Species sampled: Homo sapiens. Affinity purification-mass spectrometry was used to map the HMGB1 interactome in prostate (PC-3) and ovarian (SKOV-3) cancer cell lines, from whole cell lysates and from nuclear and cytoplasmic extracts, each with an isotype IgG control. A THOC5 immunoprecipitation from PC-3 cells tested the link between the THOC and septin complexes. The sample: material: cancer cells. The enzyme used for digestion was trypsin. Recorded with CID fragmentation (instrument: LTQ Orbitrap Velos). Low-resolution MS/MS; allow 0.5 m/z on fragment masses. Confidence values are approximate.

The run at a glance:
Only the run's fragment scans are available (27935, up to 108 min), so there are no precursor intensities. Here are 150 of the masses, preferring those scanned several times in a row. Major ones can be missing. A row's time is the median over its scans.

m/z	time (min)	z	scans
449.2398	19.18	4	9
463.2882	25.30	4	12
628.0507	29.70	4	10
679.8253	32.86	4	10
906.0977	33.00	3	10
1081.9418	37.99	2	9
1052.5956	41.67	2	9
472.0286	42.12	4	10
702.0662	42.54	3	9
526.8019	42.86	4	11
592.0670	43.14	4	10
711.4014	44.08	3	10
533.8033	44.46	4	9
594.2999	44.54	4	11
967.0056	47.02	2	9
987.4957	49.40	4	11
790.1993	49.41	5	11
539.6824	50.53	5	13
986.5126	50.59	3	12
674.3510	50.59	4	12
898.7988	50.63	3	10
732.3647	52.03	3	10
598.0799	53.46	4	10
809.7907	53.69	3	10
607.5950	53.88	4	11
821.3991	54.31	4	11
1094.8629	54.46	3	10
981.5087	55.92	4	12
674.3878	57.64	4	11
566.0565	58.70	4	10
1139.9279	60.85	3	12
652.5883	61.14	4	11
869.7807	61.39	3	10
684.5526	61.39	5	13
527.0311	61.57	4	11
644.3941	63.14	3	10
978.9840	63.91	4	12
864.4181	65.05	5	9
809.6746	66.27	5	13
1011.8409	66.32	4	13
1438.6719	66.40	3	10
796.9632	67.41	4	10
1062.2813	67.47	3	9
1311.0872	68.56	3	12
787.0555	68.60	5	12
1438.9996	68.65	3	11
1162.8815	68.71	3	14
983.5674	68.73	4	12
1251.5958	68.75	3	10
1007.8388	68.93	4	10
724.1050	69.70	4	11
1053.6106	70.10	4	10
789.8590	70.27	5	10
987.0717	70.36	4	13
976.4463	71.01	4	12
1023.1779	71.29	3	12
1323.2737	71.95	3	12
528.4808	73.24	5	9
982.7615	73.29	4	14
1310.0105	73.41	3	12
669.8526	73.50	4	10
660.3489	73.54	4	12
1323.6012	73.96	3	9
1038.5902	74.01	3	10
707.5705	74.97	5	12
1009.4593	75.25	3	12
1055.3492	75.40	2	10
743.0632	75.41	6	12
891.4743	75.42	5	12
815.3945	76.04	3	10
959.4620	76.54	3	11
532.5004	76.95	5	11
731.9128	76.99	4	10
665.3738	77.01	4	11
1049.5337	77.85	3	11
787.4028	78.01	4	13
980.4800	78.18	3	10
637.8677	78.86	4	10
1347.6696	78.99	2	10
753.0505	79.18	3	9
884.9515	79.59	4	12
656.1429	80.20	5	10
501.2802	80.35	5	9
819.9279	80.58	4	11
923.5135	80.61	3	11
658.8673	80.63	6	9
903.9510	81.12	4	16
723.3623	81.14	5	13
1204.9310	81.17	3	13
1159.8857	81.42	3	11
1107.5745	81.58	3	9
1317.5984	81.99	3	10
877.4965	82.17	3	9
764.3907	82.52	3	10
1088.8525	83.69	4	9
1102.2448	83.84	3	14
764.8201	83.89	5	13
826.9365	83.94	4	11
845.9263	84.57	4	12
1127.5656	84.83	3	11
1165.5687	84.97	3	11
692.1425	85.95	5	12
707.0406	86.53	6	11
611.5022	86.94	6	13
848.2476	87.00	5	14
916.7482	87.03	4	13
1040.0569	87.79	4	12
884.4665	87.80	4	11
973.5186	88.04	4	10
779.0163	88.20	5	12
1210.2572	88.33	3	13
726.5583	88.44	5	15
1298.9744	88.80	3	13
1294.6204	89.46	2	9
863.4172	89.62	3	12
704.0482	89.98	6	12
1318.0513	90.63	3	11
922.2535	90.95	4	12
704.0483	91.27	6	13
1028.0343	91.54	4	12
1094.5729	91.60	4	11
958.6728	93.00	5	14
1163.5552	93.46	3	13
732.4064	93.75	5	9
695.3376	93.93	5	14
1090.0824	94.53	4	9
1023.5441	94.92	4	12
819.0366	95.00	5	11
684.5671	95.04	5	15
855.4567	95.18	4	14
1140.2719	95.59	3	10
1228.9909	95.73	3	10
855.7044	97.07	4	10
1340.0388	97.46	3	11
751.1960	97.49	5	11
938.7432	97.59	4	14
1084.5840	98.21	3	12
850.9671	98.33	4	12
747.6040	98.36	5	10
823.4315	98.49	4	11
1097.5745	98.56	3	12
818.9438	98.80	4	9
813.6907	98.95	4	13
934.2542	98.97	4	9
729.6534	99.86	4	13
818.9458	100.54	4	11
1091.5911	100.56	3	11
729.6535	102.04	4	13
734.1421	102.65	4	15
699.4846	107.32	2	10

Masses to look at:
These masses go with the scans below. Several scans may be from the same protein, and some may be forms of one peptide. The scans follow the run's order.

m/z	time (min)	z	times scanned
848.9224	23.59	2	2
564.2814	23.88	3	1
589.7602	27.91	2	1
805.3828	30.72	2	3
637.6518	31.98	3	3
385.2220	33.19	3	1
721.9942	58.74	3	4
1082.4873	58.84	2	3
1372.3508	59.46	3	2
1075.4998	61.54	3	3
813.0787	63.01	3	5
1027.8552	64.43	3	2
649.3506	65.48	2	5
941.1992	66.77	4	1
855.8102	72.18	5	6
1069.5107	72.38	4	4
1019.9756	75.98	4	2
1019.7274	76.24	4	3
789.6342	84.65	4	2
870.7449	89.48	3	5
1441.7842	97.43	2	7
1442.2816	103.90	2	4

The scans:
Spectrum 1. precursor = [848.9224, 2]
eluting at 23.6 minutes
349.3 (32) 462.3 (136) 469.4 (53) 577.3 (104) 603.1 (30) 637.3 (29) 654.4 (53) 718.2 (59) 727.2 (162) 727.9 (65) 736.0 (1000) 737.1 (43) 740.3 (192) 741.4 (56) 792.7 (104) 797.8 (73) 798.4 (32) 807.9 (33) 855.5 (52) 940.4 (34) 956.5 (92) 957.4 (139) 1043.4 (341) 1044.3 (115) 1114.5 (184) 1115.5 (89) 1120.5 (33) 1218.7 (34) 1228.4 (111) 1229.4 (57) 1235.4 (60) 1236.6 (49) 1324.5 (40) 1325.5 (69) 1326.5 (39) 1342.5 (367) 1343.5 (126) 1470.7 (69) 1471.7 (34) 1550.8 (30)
Peak identities:
349.3 y3
462.3 y4
577.3 y5
740.3 y6
855.5 y7
956.5 y8
1043.4 y9
1114.5 y10
1228.4 y11
1342.5 y12
1470.7 y13
736.0 y13++
792.7 y14++
469.4 b4
654.4 b6
957.4 b9
1120.5 b10
1235.4 b11
1550.8 b14
1324.5 y12-H2O
1325.5 y12-NH3
637.3 b6-NH3
940.4 b9-NH3
1218.7 b11-NH3
1044.3 y9 isotope
1115.5 y10 isotope
1229.4 y11 isotope
1236.6 b11 isotope
1326.5 y12-NH3 isotope
1343.5 y12 isotope
1471.7 y13 isotope
Top hit: LIKNNASTDYDLSDK
Assignment confidence: secure, 99%
Alternative assignments: -
From: Large ribosomal subunit protein uL3 (RPL3, P39023)

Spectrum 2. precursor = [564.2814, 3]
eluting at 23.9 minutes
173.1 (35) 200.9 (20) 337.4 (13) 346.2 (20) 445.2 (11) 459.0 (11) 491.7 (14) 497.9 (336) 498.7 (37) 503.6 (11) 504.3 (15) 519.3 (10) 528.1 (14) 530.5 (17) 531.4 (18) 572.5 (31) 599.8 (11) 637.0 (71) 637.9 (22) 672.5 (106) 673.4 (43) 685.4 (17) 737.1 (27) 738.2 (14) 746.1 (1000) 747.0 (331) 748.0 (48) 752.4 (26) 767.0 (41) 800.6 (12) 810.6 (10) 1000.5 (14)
Peak identities:
346.2 y5++
572.5 y9++
637.0 y10++
746.1 y12++
497.9 y12+++
200.9 b2
1000.5 b9
173.1 a2
Top hit: TVFAEHISDECKRR
Assignment confidence: probable, 90%
Alternative assignments: -
From: Large ribosomal subunit protein uL3 (RPL3, P39023)

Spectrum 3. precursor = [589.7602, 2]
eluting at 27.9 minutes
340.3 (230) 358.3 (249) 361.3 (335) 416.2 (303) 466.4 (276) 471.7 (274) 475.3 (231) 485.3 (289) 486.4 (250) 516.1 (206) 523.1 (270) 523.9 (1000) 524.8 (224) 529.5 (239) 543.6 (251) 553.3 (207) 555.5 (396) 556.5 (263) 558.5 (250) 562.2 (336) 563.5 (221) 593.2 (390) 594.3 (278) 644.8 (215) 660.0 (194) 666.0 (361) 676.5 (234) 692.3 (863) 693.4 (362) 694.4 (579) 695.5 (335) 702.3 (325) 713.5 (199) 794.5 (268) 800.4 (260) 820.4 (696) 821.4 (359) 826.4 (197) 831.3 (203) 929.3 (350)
Peak identities:
694.4 y6
831.3 y7
416.2 y7++
485.3 b4
800.4 b7
929.3 b8
695.5 y6 isotope
Top hit: FAEHISDECK
Assignment confidence: favoured, 80%
Alternative assignments: anything else [outside chance, 20%]
From: Large ribosomal subunit protein uL3 (RPL3, P39023), if the peptide is right

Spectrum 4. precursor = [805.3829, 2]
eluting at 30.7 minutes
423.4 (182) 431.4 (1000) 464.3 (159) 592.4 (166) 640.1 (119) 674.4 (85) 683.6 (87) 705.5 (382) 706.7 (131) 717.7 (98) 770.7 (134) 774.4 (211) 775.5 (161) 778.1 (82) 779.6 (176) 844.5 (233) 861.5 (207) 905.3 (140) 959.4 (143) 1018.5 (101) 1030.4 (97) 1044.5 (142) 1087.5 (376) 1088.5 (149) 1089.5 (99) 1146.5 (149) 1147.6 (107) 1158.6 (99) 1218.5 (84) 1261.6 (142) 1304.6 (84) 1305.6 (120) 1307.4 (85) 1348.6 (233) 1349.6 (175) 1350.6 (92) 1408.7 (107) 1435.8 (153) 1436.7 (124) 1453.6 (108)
Peak identities:
464.3 y4
592.4 y5
705.5 y6
861.5 y7
431.4 y7++
640.1 y12++
683.6 y13++
905.3 b9
1018.5 b10
1146.5 b11
1304.6 b13
1435.8 b14
1087.5 y10-NH3
1158.6 y11-NH3
1348.6 y13-NH3
674.4 y13-H2O++
1088.5 y10-NH3 isotope
1147.6 b11 isotope
1349.6 y13-NH3 isotope
1436.7 b14 isotope
Top hit: MLSCAGADRLQTGMR
Assignment confidence: probable, 90%
Alternative assignments: -
From: Large ribosomal subunit protein uL16 (RPL10, P27635) (or a close relative)

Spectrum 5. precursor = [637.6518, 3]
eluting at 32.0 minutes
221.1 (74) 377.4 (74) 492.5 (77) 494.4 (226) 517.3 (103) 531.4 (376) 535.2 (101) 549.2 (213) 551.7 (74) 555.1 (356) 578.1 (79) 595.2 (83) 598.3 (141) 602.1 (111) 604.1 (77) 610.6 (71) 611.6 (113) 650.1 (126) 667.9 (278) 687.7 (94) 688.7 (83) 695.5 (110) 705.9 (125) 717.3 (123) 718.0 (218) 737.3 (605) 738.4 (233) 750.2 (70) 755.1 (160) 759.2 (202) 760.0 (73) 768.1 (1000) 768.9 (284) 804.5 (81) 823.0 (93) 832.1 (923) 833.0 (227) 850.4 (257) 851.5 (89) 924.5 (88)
Peak identities:
535.2 y4
650.1 y5
737.3 y6
850.4 y7
494.4 y8++
667.9 y11++
717.3 y12++
768.1 y13++
832.1 y14++
555.1 y14+++
604.1 y15+++
377.4 b3
924.5 b8
531.4 b9++
823.0 y14-H2O++
221.1 a2
738.4 y6 isotope
851.5 y7 isotope
Top hit: TFKTVFAEHISDECKR
Assignment confidence: probable, 90%
Alternative assignments: -
From: Large ribosomal subunit protein uL3 (RPL3, P39023)

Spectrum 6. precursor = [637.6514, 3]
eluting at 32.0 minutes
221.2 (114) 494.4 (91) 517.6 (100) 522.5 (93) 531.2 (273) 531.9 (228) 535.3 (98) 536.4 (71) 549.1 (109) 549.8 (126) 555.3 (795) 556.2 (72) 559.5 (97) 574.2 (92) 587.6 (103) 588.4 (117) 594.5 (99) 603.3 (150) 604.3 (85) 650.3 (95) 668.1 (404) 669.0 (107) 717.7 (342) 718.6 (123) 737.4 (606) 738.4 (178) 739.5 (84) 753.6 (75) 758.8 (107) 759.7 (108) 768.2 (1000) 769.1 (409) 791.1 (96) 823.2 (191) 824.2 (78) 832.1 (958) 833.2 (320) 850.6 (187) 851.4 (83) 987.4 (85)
Same precursor as scan 5 and at about the same time. Recurring here: scan 5's y6, y7, y8++, y11++, y12++, y13++, y14++ and y14+++.
Peak identities:
535.3 y4
650.3 y5
737.4 y6
850.6 y7
987.4 y8
494.4 y8++
594.5 y10++
668.1 y11++
717.7 y12++
768.2 y13++
832.1 y14++
555.3 y14+++
587.6 b10++
753.6 b13++
522.5 b9-H2O++
221.2 a2
531.2 b9++ or b14-H2O+++
738.4 y6 isotope
851.4 y7 isotope
Top hit: TFKTVFAEHISDECKR
Assignment confidence: probable, 90%
Alternative assignments: -
From: Large ribosomal subunit protein uL3 (RPL3, P39023)

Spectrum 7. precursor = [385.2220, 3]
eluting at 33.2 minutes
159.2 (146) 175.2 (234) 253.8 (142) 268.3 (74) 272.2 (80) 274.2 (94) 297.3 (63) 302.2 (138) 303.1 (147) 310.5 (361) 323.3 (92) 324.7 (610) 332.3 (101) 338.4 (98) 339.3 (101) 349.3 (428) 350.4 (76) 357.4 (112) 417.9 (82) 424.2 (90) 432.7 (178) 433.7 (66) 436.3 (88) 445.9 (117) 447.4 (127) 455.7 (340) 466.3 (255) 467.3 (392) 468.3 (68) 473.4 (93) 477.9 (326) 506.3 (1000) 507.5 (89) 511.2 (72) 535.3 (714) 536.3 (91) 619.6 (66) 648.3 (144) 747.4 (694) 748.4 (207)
Peak identities:
175.2 y1
506.3 y4
253.8 y4++
619.6 y5
310.5 y5++
424.2 y7++
436.3 b4
535.3 b5
268.3 b5++
648.3 b6
324.7 b6++
507.5 y4 isotope
536.3 b5 isotope
Top hit: HIGQVIMSIR
Assignment confidence: secure, 99%
Alternative assignments: -
From: Large ribosomal subunit protein uL16 (RPL10, P27635) (or a close relative)

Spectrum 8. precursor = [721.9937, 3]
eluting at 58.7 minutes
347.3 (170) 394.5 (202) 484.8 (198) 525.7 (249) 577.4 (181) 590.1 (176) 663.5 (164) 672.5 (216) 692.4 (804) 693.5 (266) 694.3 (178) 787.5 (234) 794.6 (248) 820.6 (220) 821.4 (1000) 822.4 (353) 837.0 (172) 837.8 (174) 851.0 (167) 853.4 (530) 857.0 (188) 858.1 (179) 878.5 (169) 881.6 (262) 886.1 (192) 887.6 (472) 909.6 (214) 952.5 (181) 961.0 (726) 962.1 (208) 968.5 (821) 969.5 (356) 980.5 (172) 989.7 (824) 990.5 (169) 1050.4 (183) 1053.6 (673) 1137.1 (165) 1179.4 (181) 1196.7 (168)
Peak identities:
347.3 y3
577.4 y5
692.4 y6
821.4 y7
968.5 y8
484.8 y8++
837.0 y14++
887.6 y15++
961.0 y16++
989.7 y17++
881.6 b7
952.5 b8
1196.7 b10
672.5 b11++
794.6 b13++
909.6 b15++
878.5 y15-H2O++
980.5 y17-H2O++
663.5 b11-H2O++
851.0 b14-H2O++
693.5 y6 isotope
822.4 y7 isotope
969.5 y8 isotope
Top hit: WGFTKFNADEFEDMVAEK
Assignment confidence: secure, 99%
Alternative assignments: -
From: Large ribosomal subunit protein uL16 (RPL10, P27635)

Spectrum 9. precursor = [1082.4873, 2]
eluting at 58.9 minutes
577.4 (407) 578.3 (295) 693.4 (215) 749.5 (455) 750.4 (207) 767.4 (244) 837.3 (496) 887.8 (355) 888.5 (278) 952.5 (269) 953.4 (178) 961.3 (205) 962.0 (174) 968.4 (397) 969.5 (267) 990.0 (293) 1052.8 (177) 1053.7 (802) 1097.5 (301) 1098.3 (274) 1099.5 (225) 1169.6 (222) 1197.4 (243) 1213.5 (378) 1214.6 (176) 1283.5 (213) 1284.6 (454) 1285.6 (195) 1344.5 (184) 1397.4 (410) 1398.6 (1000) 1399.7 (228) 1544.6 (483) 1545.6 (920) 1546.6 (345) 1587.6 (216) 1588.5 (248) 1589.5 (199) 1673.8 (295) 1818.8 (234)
The same neutral mass as scan 8, in a different charge state and at about the same time. Recurring here: that scan's b8, y5, y8, y14++ and y15++.
Peak identities:
577.4 y5
968.4 y8
1097.5 y9
1283.5 y11
1397.4 y12
1544.6 y13
837.3 y14++
887.8 y15++
767.4 b6
952.5 b8
1587.6 b13
953.4 b8 isotope
969.5 y8 isotope
1588.5 b13 isotope
Top hit: WGFTKFNADEFEDMVAEK
Assignment confidence: secure, 99%
Alternative assignments: -
From: Large ribosomal subunit protein uL16 (RPL10, P27635)

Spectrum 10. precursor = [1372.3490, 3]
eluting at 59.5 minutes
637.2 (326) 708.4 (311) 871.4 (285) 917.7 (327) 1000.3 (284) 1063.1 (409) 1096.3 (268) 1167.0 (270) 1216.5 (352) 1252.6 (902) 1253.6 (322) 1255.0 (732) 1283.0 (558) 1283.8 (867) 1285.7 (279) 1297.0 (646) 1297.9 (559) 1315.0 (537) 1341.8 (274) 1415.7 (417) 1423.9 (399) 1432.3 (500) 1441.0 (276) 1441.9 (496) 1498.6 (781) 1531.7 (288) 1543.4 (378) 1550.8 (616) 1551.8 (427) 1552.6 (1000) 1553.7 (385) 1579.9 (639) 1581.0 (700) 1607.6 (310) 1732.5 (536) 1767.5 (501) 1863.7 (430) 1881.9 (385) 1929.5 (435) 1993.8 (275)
Peak identities:
637.2 y5
1252.6 y11
1415.7 y12
1552.6 y13
1283.0 y23++
1441.0 y26++
1498.6 y27++
1579.9 y28++
1216.5 y33+++
1297.0 y35+++
1550.8 b14
1432.3 b26++
1341.8 b25-H2O++
708.4 y19+++ or y12++
1167.0 y21-H2O++ or y21-NH3++
1253.6 y11 isotope
1551.8 b14 isotope
1553.7 y13 isotope
Top hit: LIKNNASTDYDLSDKSINPLGGFVHYGEVTNDFVMLK
Assignment confidence: uncertain, 60%
Alternative assignments: anything else [uncertain, 40%]
From: Large ribosomal subunit protein uL3 (RPL3, P39023), if the peptide is right

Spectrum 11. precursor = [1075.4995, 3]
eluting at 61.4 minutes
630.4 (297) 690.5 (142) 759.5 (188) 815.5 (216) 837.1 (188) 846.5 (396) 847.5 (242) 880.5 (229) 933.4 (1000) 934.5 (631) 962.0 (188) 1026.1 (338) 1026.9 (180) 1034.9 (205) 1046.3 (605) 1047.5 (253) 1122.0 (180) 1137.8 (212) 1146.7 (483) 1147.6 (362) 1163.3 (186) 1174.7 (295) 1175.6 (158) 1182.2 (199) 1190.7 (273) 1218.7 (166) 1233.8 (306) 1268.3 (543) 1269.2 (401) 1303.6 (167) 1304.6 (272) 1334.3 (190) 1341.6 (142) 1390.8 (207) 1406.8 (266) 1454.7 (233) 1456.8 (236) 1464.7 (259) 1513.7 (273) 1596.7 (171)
Peak identities:
630.4 y6
759.5 y7
846.5 y8
933.4 y9
1174.7 y11
1303.6 y12
1163.3 y21++
1268.3 y23++
1341.6 y24++
690.5 b6
815.5 b15++
1026.1 b18++
1146.7 b20++
1233.8 b22++
1137.8 b20-H2O++
1454.7 b26++ or y26-H2O++
847.5 y8 isotope
934.5 y9 isotope
1175.6 y11 isotope
Top hit: AKVDEFPLCGHMVSDEYEQLSSEALEAAR
Assignment confidence: probable, 90%
Alternative assignments: -
From: Large ribosomal subunit protein uL16 (RPL10, P27635)

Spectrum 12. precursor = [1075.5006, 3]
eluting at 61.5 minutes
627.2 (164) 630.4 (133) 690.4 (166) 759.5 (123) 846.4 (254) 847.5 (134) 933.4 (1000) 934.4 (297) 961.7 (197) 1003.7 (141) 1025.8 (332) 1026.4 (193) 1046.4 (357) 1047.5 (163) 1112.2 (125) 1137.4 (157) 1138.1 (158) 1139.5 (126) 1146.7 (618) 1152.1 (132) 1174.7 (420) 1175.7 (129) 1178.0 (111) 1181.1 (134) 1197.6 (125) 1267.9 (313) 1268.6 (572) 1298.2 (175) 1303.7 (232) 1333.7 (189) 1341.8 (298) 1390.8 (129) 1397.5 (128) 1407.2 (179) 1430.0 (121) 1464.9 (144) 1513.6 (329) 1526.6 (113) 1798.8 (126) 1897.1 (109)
The same precursor as scan 11 and at about the same time. Shared peaks include that scan's y6, y7, y8, y9, y11, y12, y23++ and y24++.
Peak identities:
630.4 y6
759.5 y7
846.4 y8
933.4 y9
1046.4 y10
1174.7 y11
1303.7 y12
1267.9 y23++
1341.8 y24++
1513.6 y27++
690.4 b6
1197.6 b11
961.7 b17++
1025.8 b18++
1146.7 b20++
1298.2 b23++
1333.7 b24++
1181.1 b21-H2O++
847.5 y8 isotope
934.4 y9 isotope
1047.5 y10 isotope
1175.7 y11 isotope
Top hit: AKVDEFPLCGHMVSDEYEQLSSEALEAAR
Assignment confidence: probable, 90%
Alternative assignments: -
From: Large ribosomal subunit protein uL16 (RPL10, P27635)

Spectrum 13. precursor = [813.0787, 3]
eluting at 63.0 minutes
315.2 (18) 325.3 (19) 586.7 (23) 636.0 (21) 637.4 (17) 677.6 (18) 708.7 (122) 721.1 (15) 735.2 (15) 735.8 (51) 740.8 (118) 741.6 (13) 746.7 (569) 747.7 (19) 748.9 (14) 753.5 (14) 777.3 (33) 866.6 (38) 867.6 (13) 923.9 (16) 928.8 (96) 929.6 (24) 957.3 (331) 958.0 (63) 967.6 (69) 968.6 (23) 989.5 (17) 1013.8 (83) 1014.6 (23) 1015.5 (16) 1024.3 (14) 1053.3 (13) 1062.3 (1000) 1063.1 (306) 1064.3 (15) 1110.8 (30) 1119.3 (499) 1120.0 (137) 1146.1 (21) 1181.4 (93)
Peak identities:
866.6 y7
967.6 y8
928.8 y16++
957.3 y17++
1013.8 y18++
1062.3 y19++
1119.3 y20++
746.7 y20+++
735.8 b14++
1146.1 b21++
708.7 y12++ or y19+++
740.8 y20-NH3+++ or y20-H2O+++
867.6 y7 isotope
968.6 y8 isotope
Top hit: SINPLGGFVHYGEVTNDFVMLK
Assignment confidence: secure, 99%
Alternative assignments: -
From: Large ribosomal subunit protein uL3 (RPL3, P39023)

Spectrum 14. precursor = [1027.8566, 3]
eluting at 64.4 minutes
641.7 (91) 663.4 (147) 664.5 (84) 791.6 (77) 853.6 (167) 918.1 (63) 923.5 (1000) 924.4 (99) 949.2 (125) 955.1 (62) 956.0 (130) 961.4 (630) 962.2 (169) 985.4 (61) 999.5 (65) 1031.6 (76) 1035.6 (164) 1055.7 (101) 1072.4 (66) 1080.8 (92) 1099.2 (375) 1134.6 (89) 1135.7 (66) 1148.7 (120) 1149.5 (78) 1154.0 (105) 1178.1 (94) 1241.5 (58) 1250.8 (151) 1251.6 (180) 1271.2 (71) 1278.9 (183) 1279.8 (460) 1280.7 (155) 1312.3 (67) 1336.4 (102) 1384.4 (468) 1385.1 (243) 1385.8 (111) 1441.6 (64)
Against scan 13, the neutral mass is about 644.33 Da heavier. Shifted by that mass, divided by the ion's charge: that scan's y16++ to 1250.8 (y23++ here), y17++ to 1278.9 (y24++ here), y19++ to 1384.4 (y26++ here), y20++ to 1441.6 (y27++ here), y20+++ to 961.4 (y27+++ here).
Peak identities:
663.4 y7
791.6 y8
1035.6 y10
1134.6 y11
641.7 y12++
949.2 y18++
1099.2 y20++
1148.7 y21++
1250.8 y23++
1278.9 y24++
1384.4 y26++
923.5 y26+++
1441.6 y27++
961.4 y27+++
664.5 y7 isotope
1135.7 y11 isotope
Top hit: SINPLGGFVHYGEVTNDFVMLKGCVVGTK
Assignment confidence: probable, 90%
Alternative assignments: -
From: Large ribosomal subunit protein uL3 (RPL3, P39023)

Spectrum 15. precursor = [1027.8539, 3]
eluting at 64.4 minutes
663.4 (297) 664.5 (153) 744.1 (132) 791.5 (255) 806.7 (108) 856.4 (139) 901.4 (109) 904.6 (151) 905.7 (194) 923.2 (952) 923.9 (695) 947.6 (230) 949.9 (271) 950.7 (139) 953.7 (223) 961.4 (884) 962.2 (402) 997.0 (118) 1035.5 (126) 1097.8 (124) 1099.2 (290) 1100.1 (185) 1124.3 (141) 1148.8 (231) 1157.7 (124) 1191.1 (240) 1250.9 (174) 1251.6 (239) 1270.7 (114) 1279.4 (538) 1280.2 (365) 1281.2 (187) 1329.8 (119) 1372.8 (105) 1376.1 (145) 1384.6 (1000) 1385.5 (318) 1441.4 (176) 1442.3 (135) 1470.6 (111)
Same precursor as scan 14 and at about the same time. Shared peaks include scan 14's y20++, y21++, y23++, y24++, y26++, y26+++, y27++ and y27+++.
Peak identities:
663.4 y7
791.5 y8
904.6 y9
1035.5 y10
806.7 y15++
856.4 y16++
1099.2 y20++
1148.8 y21++
1250.9 y23++
1279.4 y24++
1384.6 y26++
923.2 y26+++
1441.4 y27++
961.4 y27+++
1470.6 b14
901.4 b17++
1157.7 a11
664.5 y7 isotope
Top hit: SINPLGGFVHYGEVTNDFVMLKGCVVGTK
Assignment confidence: probable, 90%
Alternative assignments: -
From: Large ribosomal subunit protein uL3 (RPL3, P39023)

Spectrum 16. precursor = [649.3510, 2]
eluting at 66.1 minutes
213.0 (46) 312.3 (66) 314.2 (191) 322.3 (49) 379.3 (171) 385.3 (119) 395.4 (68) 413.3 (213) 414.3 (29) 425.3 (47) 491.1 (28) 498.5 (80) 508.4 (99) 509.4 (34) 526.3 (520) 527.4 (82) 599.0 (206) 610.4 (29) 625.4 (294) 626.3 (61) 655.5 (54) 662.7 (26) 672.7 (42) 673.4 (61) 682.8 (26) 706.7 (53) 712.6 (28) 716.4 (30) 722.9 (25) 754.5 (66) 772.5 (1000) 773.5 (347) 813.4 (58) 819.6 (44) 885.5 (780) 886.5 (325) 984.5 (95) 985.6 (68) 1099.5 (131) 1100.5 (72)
Peak identities: none
Top hit: no peptide assigned

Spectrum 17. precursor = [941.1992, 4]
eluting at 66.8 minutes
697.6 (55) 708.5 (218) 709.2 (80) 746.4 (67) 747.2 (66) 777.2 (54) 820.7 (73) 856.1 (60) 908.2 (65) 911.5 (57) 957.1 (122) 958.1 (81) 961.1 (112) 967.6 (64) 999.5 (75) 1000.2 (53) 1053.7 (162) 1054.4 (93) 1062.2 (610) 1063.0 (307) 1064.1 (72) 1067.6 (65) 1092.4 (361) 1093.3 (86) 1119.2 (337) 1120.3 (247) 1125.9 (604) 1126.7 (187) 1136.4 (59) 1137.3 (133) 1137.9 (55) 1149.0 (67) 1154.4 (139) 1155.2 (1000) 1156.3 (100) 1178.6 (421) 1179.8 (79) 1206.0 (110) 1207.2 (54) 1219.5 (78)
Peak identities:
967.6 y8
957.1 y17++
1062.2 y19++
1119.2 y20++
961.1 y26+++
1125.9 y30+++
708.5 y12++ or y19+++
Top hit: NNASTDYDLSDKSINPLGGFVHYGEVTNDFVMLK at M+1
Assignment confidence: favoured, 70%
Alternative assignments: NN(deam)ASTDYDLSDKSINPLGGFVHYGEVTNDFVMLK [outside chance, 5%]; N(deam)NASTDYDLSDKSINPLGGFVHYGEVTNDFVMLK [outside chance, 5%]; anything else [outside chance, 20%]
From: Large ribosomal subunit protein uL3 (RPL3, P39023), if the peptide is right

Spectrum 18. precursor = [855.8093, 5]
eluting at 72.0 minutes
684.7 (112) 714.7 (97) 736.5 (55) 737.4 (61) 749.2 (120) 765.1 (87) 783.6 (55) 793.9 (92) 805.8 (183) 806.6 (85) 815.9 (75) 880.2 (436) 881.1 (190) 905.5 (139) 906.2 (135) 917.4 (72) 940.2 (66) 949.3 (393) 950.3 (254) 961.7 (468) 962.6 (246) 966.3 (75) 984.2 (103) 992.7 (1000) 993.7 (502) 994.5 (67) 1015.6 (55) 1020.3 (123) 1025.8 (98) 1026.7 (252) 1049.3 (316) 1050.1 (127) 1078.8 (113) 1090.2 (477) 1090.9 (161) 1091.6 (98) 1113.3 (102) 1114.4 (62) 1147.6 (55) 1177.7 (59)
Peak identities:
905.5 y16++
949.3 y17++
992.7 y18++
1049.3 y19++
1113.3 y20++
1177.7 y21++
1091.6 y29+++
714.7 b13++
880.2 b16++
961.7 b17++
1090.2 b19++
793.9 b21+++
Top hit: AKVDEFPLCGHMVSDEYEQLSSEALEAARICANKYMVK
Assignment confidence: probable, 90%
Alternative assignments: -
From: Large ribosomal subunit protein uL16 (RPL10, P27635)

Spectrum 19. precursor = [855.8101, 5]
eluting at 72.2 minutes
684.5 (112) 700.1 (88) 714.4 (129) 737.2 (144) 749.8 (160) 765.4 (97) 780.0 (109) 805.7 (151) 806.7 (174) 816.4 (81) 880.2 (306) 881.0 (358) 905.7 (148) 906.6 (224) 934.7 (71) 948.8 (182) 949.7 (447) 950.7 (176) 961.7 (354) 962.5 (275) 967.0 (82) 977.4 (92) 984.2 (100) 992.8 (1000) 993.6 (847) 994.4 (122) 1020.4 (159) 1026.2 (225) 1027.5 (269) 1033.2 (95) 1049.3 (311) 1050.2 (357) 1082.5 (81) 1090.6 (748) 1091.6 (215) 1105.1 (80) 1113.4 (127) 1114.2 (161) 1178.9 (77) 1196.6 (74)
The same precursor as scan 18 and at about the same time. Shared peaks include that scan's b13++, b16++, b17++, y16++, y18++, y19++ and y20++.
Peak identities:
905.7 y16++
992.8 y18++
1049.3 y19++
1113.4 y20++
714.4 b13++
880.2 b16++
961.7 b17++
1026.2 b18++
765.4 y6-NH3
Top hit: AKVDEFPLCGHMVSDEYEQLSSEALEAARICANKYMVK
Assignment confidence: probable, 90%
Alternative assignments: -
From: Large ribosomal subunit protein uL16 (RPL10, P27635)

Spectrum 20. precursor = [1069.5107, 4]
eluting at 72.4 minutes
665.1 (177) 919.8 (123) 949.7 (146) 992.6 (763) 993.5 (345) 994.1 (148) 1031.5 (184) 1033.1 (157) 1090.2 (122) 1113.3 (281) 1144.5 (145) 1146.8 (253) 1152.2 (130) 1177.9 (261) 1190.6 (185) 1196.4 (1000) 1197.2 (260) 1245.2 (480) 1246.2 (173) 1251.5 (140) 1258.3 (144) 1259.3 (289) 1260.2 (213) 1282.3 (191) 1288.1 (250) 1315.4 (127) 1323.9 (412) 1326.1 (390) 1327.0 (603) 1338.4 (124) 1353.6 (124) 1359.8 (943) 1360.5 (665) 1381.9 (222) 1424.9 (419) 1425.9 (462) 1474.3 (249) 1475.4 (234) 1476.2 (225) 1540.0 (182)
Same neutral mass as scan 18, at another charge and at about the same time. Shared peaks include that scan's b19++, y18++, y20++ and y21++.
Peak identities:
992.6 y18++
1113.3 y20++
1177.9 y21++
1259.3 y22++
1323.9 y23++
1424.9 y25++
1474.3 y26++
1540.0 y27++
1245.2 y33+++
1288.1 y34+++
1359.8 y36+++
665.1 b12++
1090.2 b19++
1146.8 b20++
994.1 b27+++
Top hit: AKVDEFPLCGHMVSDEYEQLSSEALEAARICANKYMVK
Assignment confidence: probable, 90%
Alternative assignments: -
From: Large ribosomal subunit protein uL16 (RPL10, P27635)

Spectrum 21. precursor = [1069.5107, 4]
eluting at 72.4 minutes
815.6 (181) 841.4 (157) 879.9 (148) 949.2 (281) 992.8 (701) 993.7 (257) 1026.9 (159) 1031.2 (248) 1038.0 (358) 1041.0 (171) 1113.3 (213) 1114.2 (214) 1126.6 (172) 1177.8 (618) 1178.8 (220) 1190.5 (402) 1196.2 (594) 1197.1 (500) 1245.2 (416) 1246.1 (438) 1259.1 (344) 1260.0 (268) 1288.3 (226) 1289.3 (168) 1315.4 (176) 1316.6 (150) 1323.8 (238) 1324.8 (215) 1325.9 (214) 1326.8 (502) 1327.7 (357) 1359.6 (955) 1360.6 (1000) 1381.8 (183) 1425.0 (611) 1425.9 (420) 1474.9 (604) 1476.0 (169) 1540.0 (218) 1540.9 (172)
Same precursor as scan 20 and at about the same time. Shared peaks include that scan's y21++, y22++, y23++, y25++, y27++, y33+++, y34+++ and y36+++.
Peak identities:
949.2 y17++
992.8 y18++
1113.3 y20++
1177.8 y21++
1259.1 y22++
1323.8 y23++
1425.0 y25++
1540.0 y27++
1026.9 y27+++
1196.2 y32+++
1245.2 y33+++
1288.3 y34+++
1359.6 y36+++
815.6 b15++
879.9 b16++
1190.5 b21++
1246.1 b34+++
Top hit: AKVDEFPLCGHMVSDEYEQLSSEALEAARICANKYMVK
Assignment confidence: probable, 90%
Alternative assignments: -
From: Large ribosomal subunit protein uL16 (RPL10, P27635)

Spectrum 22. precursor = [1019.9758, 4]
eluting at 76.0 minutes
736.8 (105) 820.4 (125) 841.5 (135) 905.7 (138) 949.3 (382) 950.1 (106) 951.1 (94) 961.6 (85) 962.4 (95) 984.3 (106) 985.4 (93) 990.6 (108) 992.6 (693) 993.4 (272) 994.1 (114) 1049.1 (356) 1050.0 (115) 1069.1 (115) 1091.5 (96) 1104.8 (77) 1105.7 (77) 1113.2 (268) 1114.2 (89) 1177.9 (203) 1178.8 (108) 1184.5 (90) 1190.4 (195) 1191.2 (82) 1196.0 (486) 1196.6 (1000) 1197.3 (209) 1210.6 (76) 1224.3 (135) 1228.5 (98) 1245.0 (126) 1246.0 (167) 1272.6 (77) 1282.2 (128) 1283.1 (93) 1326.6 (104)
Peak identities:
905.7 y16++
949.3 y17++
992.6 y18++
1049.1 y19++
1113.2 y20++
1177.9 y21++
1196.0 y32+++
1326.6 y35+++
1228.5 b11
990.6 b17++
1210.6 b11-H2O
Top hit: VDEFPLCGHMVSDEYEQLSSEALEAARICANKYMVK at M+1
Assignment confidence: outside chance, 25%
Alternative assignments: VDEFPLCGHMVSDEYEQLSSEALEAARICAN[+0.9840]KYMVK [outside chance, 10%]; anything else [favoured, 65%]
From: Large ribosomal subunit protein uL16 (RPL10, P27635), if the peptide is right

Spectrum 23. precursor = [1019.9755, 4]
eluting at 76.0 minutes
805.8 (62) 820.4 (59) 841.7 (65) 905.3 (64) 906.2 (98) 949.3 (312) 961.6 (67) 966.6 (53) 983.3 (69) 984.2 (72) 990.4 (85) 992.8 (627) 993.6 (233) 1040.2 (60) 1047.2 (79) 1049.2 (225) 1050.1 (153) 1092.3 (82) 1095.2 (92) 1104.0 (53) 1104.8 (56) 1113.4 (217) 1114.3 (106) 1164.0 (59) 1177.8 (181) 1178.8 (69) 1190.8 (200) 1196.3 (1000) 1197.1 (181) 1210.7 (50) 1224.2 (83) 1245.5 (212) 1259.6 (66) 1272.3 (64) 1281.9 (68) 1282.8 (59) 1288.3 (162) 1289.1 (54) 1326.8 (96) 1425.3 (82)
Peak identities:
841.7 y15++
906.2 y16++
949.3 y17++
992.8 y18++
1113.4 y20++
1259.6 y22++
1425.3 y25++
1196.3 y32+++
1245.5 y33+++
1288.3 y34+++
1326.8 y35+++
990.4 b17++
1047.2 b18++
1210.7 b11-H2O
Top hit: VDEFPLCGHMVSDEYEQLSSEALEAARICAN[+0.9840]KYMVK
Assignment confidence: uncertain, 50%
Alternative assignments: VDEFPLCGHMVSDEYEQLSSEALEAARICANKYMVK at M+1 [outside chance, 10%]; VDEFPLCGHMVSDEYEQ[+0.9840]LSSEALEAARICANKYMVK [outside chance, 5%]; anything else [outside chance, 35%]
From: Large ribosomal subunit protein uL16 (RPL10, P27635), if the peptide is right

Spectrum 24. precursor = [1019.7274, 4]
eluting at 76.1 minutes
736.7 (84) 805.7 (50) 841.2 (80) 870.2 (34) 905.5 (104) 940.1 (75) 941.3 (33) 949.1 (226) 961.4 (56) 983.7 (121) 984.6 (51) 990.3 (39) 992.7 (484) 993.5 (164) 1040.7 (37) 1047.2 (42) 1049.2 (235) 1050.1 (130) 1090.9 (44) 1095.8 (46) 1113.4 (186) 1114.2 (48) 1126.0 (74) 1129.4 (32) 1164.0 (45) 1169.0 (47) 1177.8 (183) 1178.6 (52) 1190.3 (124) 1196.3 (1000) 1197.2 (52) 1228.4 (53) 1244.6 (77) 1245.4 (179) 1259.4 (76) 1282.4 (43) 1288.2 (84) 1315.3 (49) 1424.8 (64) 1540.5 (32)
Against scan 18, this peptide measures about 199.13 Da lighter. The peaks in common include that scan's y16++, y17++, y18++, y19++, y20++ and y21++.
Peak identities:
841.2 y15++
905.5 y16++
949.1 y17++
992.7 y18++
1049.2 y19++
1113.4 y20++
1177.8 y21++
1259.4 y22++
1424.8 y25++
1196.3 y32+++
1245.4 y33+++
1288.2 y34+++
1129.4 b10
1228.4 b11
1047.2 b18++
736.7 y20-H2O+++ or y20-NH3+++
Top hit: VDEFPLCGHMVSDEYEQLSSEALEAARICANKYMVK
Assignment confidence: probable, 90%
Alternative assignments: -
From: Large ribosomal subunit protein uL16 (RPL10, P27635)

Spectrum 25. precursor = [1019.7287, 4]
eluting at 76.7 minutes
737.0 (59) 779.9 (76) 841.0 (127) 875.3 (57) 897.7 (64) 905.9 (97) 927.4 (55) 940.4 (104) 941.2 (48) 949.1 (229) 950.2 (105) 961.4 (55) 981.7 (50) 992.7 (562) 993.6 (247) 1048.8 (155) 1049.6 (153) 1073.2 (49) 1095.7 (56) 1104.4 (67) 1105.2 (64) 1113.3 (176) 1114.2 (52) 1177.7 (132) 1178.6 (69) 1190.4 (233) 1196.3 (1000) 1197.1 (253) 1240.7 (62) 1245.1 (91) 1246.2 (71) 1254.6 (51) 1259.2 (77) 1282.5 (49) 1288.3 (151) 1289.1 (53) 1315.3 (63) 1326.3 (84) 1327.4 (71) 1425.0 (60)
Same precursor as scan 24. Shared peaks include that scan's y19++, y20++, y21++, y22++, y25++, y32+++, y33+++ and y34+++.
Peak identities:
841.0 y15++
905.9 y16++
949.1 y17++
992.7 y18++
1048.8 y19++
1113.3 y20++
1177.7 y21++
1259.2 y22++
1425.0 y25++
1196.3 y32+++
1245.1 y33+++
1288.3 y34+++
1326.3 y35+++
Top hit: VDEFPLCGHMVSDEYEQLSSEALEAARICANKYMVK
Assignment confidence: probable, 90%
Alternative assignments: -
From: Large ribosomal subunit protein uL16 (RPL10, P27635)

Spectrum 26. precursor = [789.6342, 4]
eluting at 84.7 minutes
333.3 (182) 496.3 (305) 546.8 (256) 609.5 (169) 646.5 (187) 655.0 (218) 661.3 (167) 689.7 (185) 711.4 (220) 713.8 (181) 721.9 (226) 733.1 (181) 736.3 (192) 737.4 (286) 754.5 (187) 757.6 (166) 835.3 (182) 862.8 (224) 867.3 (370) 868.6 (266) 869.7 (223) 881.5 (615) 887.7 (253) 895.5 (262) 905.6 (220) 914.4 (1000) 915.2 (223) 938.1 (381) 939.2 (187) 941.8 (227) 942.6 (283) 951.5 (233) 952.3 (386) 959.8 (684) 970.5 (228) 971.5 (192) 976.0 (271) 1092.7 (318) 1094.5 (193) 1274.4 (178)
Peak identities:
333.3 y3
496.3 y4
609.5 y5
737.4 y6
868.6 y7
952.3 b8
655.0 b11++
711.4 b12++
959.8 b16++
1274.4 b21++
Top hit: FTYRGVDLDQLLDMSYEQLMQLYSAR
Assignment confidence: probable, 90%
Alternative assignments: -
From: Small ribosomal subunit protein uS19 (RPS15, P62841)

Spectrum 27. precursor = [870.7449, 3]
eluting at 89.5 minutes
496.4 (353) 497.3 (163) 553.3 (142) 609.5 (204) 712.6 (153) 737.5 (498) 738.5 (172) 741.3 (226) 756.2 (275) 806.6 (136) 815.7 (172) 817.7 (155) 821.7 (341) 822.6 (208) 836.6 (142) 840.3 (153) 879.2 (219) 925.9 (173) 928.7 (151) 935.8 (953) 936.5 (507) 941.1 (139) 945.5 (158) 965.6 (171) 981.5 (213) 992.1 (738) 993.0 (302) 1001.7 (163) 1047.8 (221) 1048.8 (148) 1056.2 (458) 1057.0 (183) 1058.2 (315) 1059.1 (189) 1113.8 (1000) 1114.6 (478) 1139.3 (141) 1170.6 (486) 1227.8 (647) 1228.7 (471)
Against scan 26, the neutral mass is about 545.29 Da lighter. The peaks in common include that scan's y4, y5 and y6. Shifted by that mass, divided by the ion's charge: scan 26's b21++ to 1001.7 (b17++ here).
Peak identities:
496.4 y4
609.5 y5
737.5 y6
981.5 y8
712.6 y11++
756.2 y12++
821.7 y13++
879.2 y14++
935.8 y15++
992.1 y16++
1056.2 y17++
1113.8 y18++
1227.8 y20++
741.3 b7
815.7 b14++
1001.7 b17++
1058.2 b18++
836.6 b8-H2O
806.6 b14-H2O++
928.7 b16-H2O++
738.5 y6 isotope
Top hit: GVDLDQLLDMSYEQLMQLYSAR, carrying a sodium ion in place of a proton (+21.982 Da) at an undetermined site
Assignment confidence: probable, 90%
Alternative assignments: -
From: Small ribosomal subunit protein uS19 (RPS15, P62841)

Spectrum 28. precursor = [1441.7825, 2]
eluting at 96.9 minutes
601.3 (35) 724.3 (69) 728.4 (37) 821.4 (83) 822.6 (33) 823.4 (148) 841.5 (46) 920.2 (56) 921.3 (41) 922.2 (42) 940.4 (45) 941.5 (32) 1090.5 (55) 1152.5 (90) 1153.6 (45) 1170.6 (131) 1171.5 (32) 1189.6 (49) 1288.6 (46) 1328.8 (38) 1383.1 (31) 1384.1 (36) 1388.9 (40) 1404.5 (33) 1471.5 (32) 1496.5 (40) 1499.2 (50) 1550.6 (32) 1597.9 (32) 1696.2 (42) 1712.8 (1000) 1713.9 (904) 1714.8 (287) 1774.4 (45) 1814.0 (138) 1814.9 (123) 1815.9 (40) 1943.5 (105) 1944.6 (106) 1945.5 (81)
Peak identities:
601.3 y5
821.4 y7
1090.5 y10
1189.6 y11
1288.6 y12
1712.8 y16
1814.0 y17
728.4 b7
841.5 b8
940.4 b9
1170.6 b11
1597.9 y15-H2O
823.4 b8-H2O
1152.5 b11-H2O
941.5 b9 isotope
1171.5 b11 isotope
1713.9 y16 isotope
1814.9 y17 isotope
Top hit: EVVEAVTIVETPPMVVVGIVGYVETPR
Assignment confidence: probable, 90%
Alternative assignments: -
From: Large ribosomal subunit protein uL3 (RPL3, P39023)

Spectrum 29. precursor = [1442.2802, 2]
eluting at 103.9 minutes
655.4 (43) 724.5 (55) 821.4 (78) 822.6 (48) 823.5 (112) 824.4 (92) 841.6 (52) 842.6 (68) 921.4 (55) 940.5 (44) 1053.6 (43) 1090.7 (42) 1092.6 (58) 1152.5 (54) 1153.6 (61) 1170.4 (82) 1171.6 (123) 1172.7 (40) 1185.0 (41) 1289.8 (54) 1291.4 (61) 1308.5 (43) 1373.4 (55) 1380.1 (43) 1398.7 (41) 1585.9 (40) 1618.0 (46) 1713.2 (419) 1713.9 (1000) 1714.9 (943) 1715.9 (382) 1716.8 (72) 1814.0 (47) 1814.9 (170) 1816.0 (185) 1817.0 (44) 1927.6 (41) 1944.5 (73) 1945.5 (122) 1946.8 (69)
Peak identities:
821.4 y7
1090.7 y10
1713.2 y16
1814.0 y17
841.6 b8
940.5 b9
1170.4 b11
1171.6 y11-H2O
823.5 b8-H2O
1152.5 b11-H2O
1153.6 b11-NH3
Top hit: EVVEAVTIVETPPMVVVGIVGYVETPR at M+1
Assignment confidence: outside chance, 35%
Alternative assignments: anything else [favoured, 65%]
From: Large ribosomal subunit protein uL3 (RPL3, P39023), if the peptide is right

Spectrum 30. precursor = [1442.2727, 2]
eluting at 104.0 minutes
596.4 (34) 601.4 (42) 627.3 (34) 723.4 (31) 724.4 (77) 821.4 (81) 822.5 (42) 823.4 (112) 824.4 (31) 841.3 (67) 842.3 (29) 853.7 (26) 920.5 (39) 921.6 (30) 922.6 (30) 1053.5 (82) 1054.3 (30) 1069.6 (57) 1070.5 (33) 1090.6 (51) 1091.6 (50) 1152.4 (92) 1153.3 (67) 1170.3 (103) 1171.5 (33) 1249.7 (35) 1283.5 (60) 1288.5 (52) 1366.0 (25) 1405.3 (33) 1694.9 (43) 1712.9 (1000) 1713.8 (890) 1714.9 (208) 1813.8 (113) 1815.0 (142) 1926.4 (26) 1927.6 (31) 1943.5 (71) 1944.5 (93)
Peak identities: none
Top hit: unknown

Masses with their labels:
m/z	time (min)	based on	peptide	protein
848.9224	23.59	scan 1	LIKNNASTDYDLSDK	RPL3
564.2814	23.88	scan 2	TVFAEHISDECKRR	RPL3
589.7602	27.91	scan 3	FAEHISDECK (uncertain)	RPL3, if the peptide is right
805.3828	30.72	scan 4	MLSCAGADRLQTGMR	RPL10 (or a close relative)
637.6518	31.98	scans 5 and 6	TFKTVFAEHISDECKR	RPL3
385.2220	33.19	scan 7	HIGQVIMSIR	RPL10 (or a close relative)
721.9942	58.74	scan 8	WGFTKFNADEFEDMVAEK	RPL10
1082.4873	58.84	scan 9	WGFTKFNADEFEDMVAEK	RPL10
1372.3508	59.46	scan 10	LIKNNASTDYDLSDKSINPLGGFVHYGEVTNDFVMLK (uncertain)	RPL3, if the peptide is right
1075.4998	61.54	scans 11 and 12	AKVDEFPLCGHMVSDEYEQLSSEALEAAR	RPL10
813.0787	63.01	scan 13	SINPLGGFVHYGEVTNDFVMLK	RPL3
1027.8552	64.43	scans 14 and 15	SINPLGGFVHYGEVTNDFVMLKGCVVGTK	RPL3
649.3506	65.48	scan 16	no label	-
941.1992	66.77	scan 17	NNASTDYDLSDKSINPLGGFVHYGEVTNDFVMLK at M+1 (uncertain)	RPL3, if the peptide is right
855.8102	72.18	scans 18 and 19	AKVDEFPLCGHMVSDEYEQLSSEALEAARICANKYMVK	RPL10
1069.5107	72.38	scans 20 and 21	AKVDEFPLCGHMVSDEYEQLSSEALEAARICANKYMVK	RPL10
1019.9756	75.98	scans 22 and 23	VDEFPLCGHMVSDEYEQLSSEALEAARICAN[+0.9840]KYMVK (only a guess)	RPL10, if the peptide is right
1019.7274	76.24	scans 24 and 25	VDEFPLCGHMVSDEYEQLSSEALEAARICANKYMVK	RPL10
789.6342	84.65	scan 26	FTYRGVDLDQLLDMSYEQLMQLYSAR	RPS15
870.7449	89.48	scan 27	GVDLDQLLDMSYEQLMQLYSAR with a sodium ion in place of a proton (+21.982 Da); the site is not settled	RPS15
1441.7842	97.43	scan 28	EVVEAVTIVETPPMVVVGIVGYVETPR	RPL3
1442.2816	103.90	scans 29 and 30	EVVEAVTIVETPPMVVVGIVGYVETPR at M+1 (only a guess)	RPL3, if the peptide is right

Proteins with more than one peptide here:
- Scans 1, 2, 5, 6, 13, 14, 15 and 28: 6 peptides of Large ribosomal subunit protein uL3 (RPL3, P39023). These scans cover residues 71-97, 101-117 and 298-341 of its 403 residues. Scans 3, 10, 17 and 29 may belong here too.
- Scans 4, 7, 8, 9, 11, 12, 18, 19, 20, 21, 24 and 25: 6 peptides of Large ribosomal subunit protein uL16 (RPL10, P27635). These scans cover residues 41-78, 102-116, 130-139 and 171-188 of its 214 residues. 2 of the peptides could also come from a close relative. Scans 22 and 23 may belong here too.
- Scans 26 and 27: 2 peptides of Small ribosomal subunit protein uS19 (RPS15, P62841). These scans cover residues 15-40 of its 145 residues.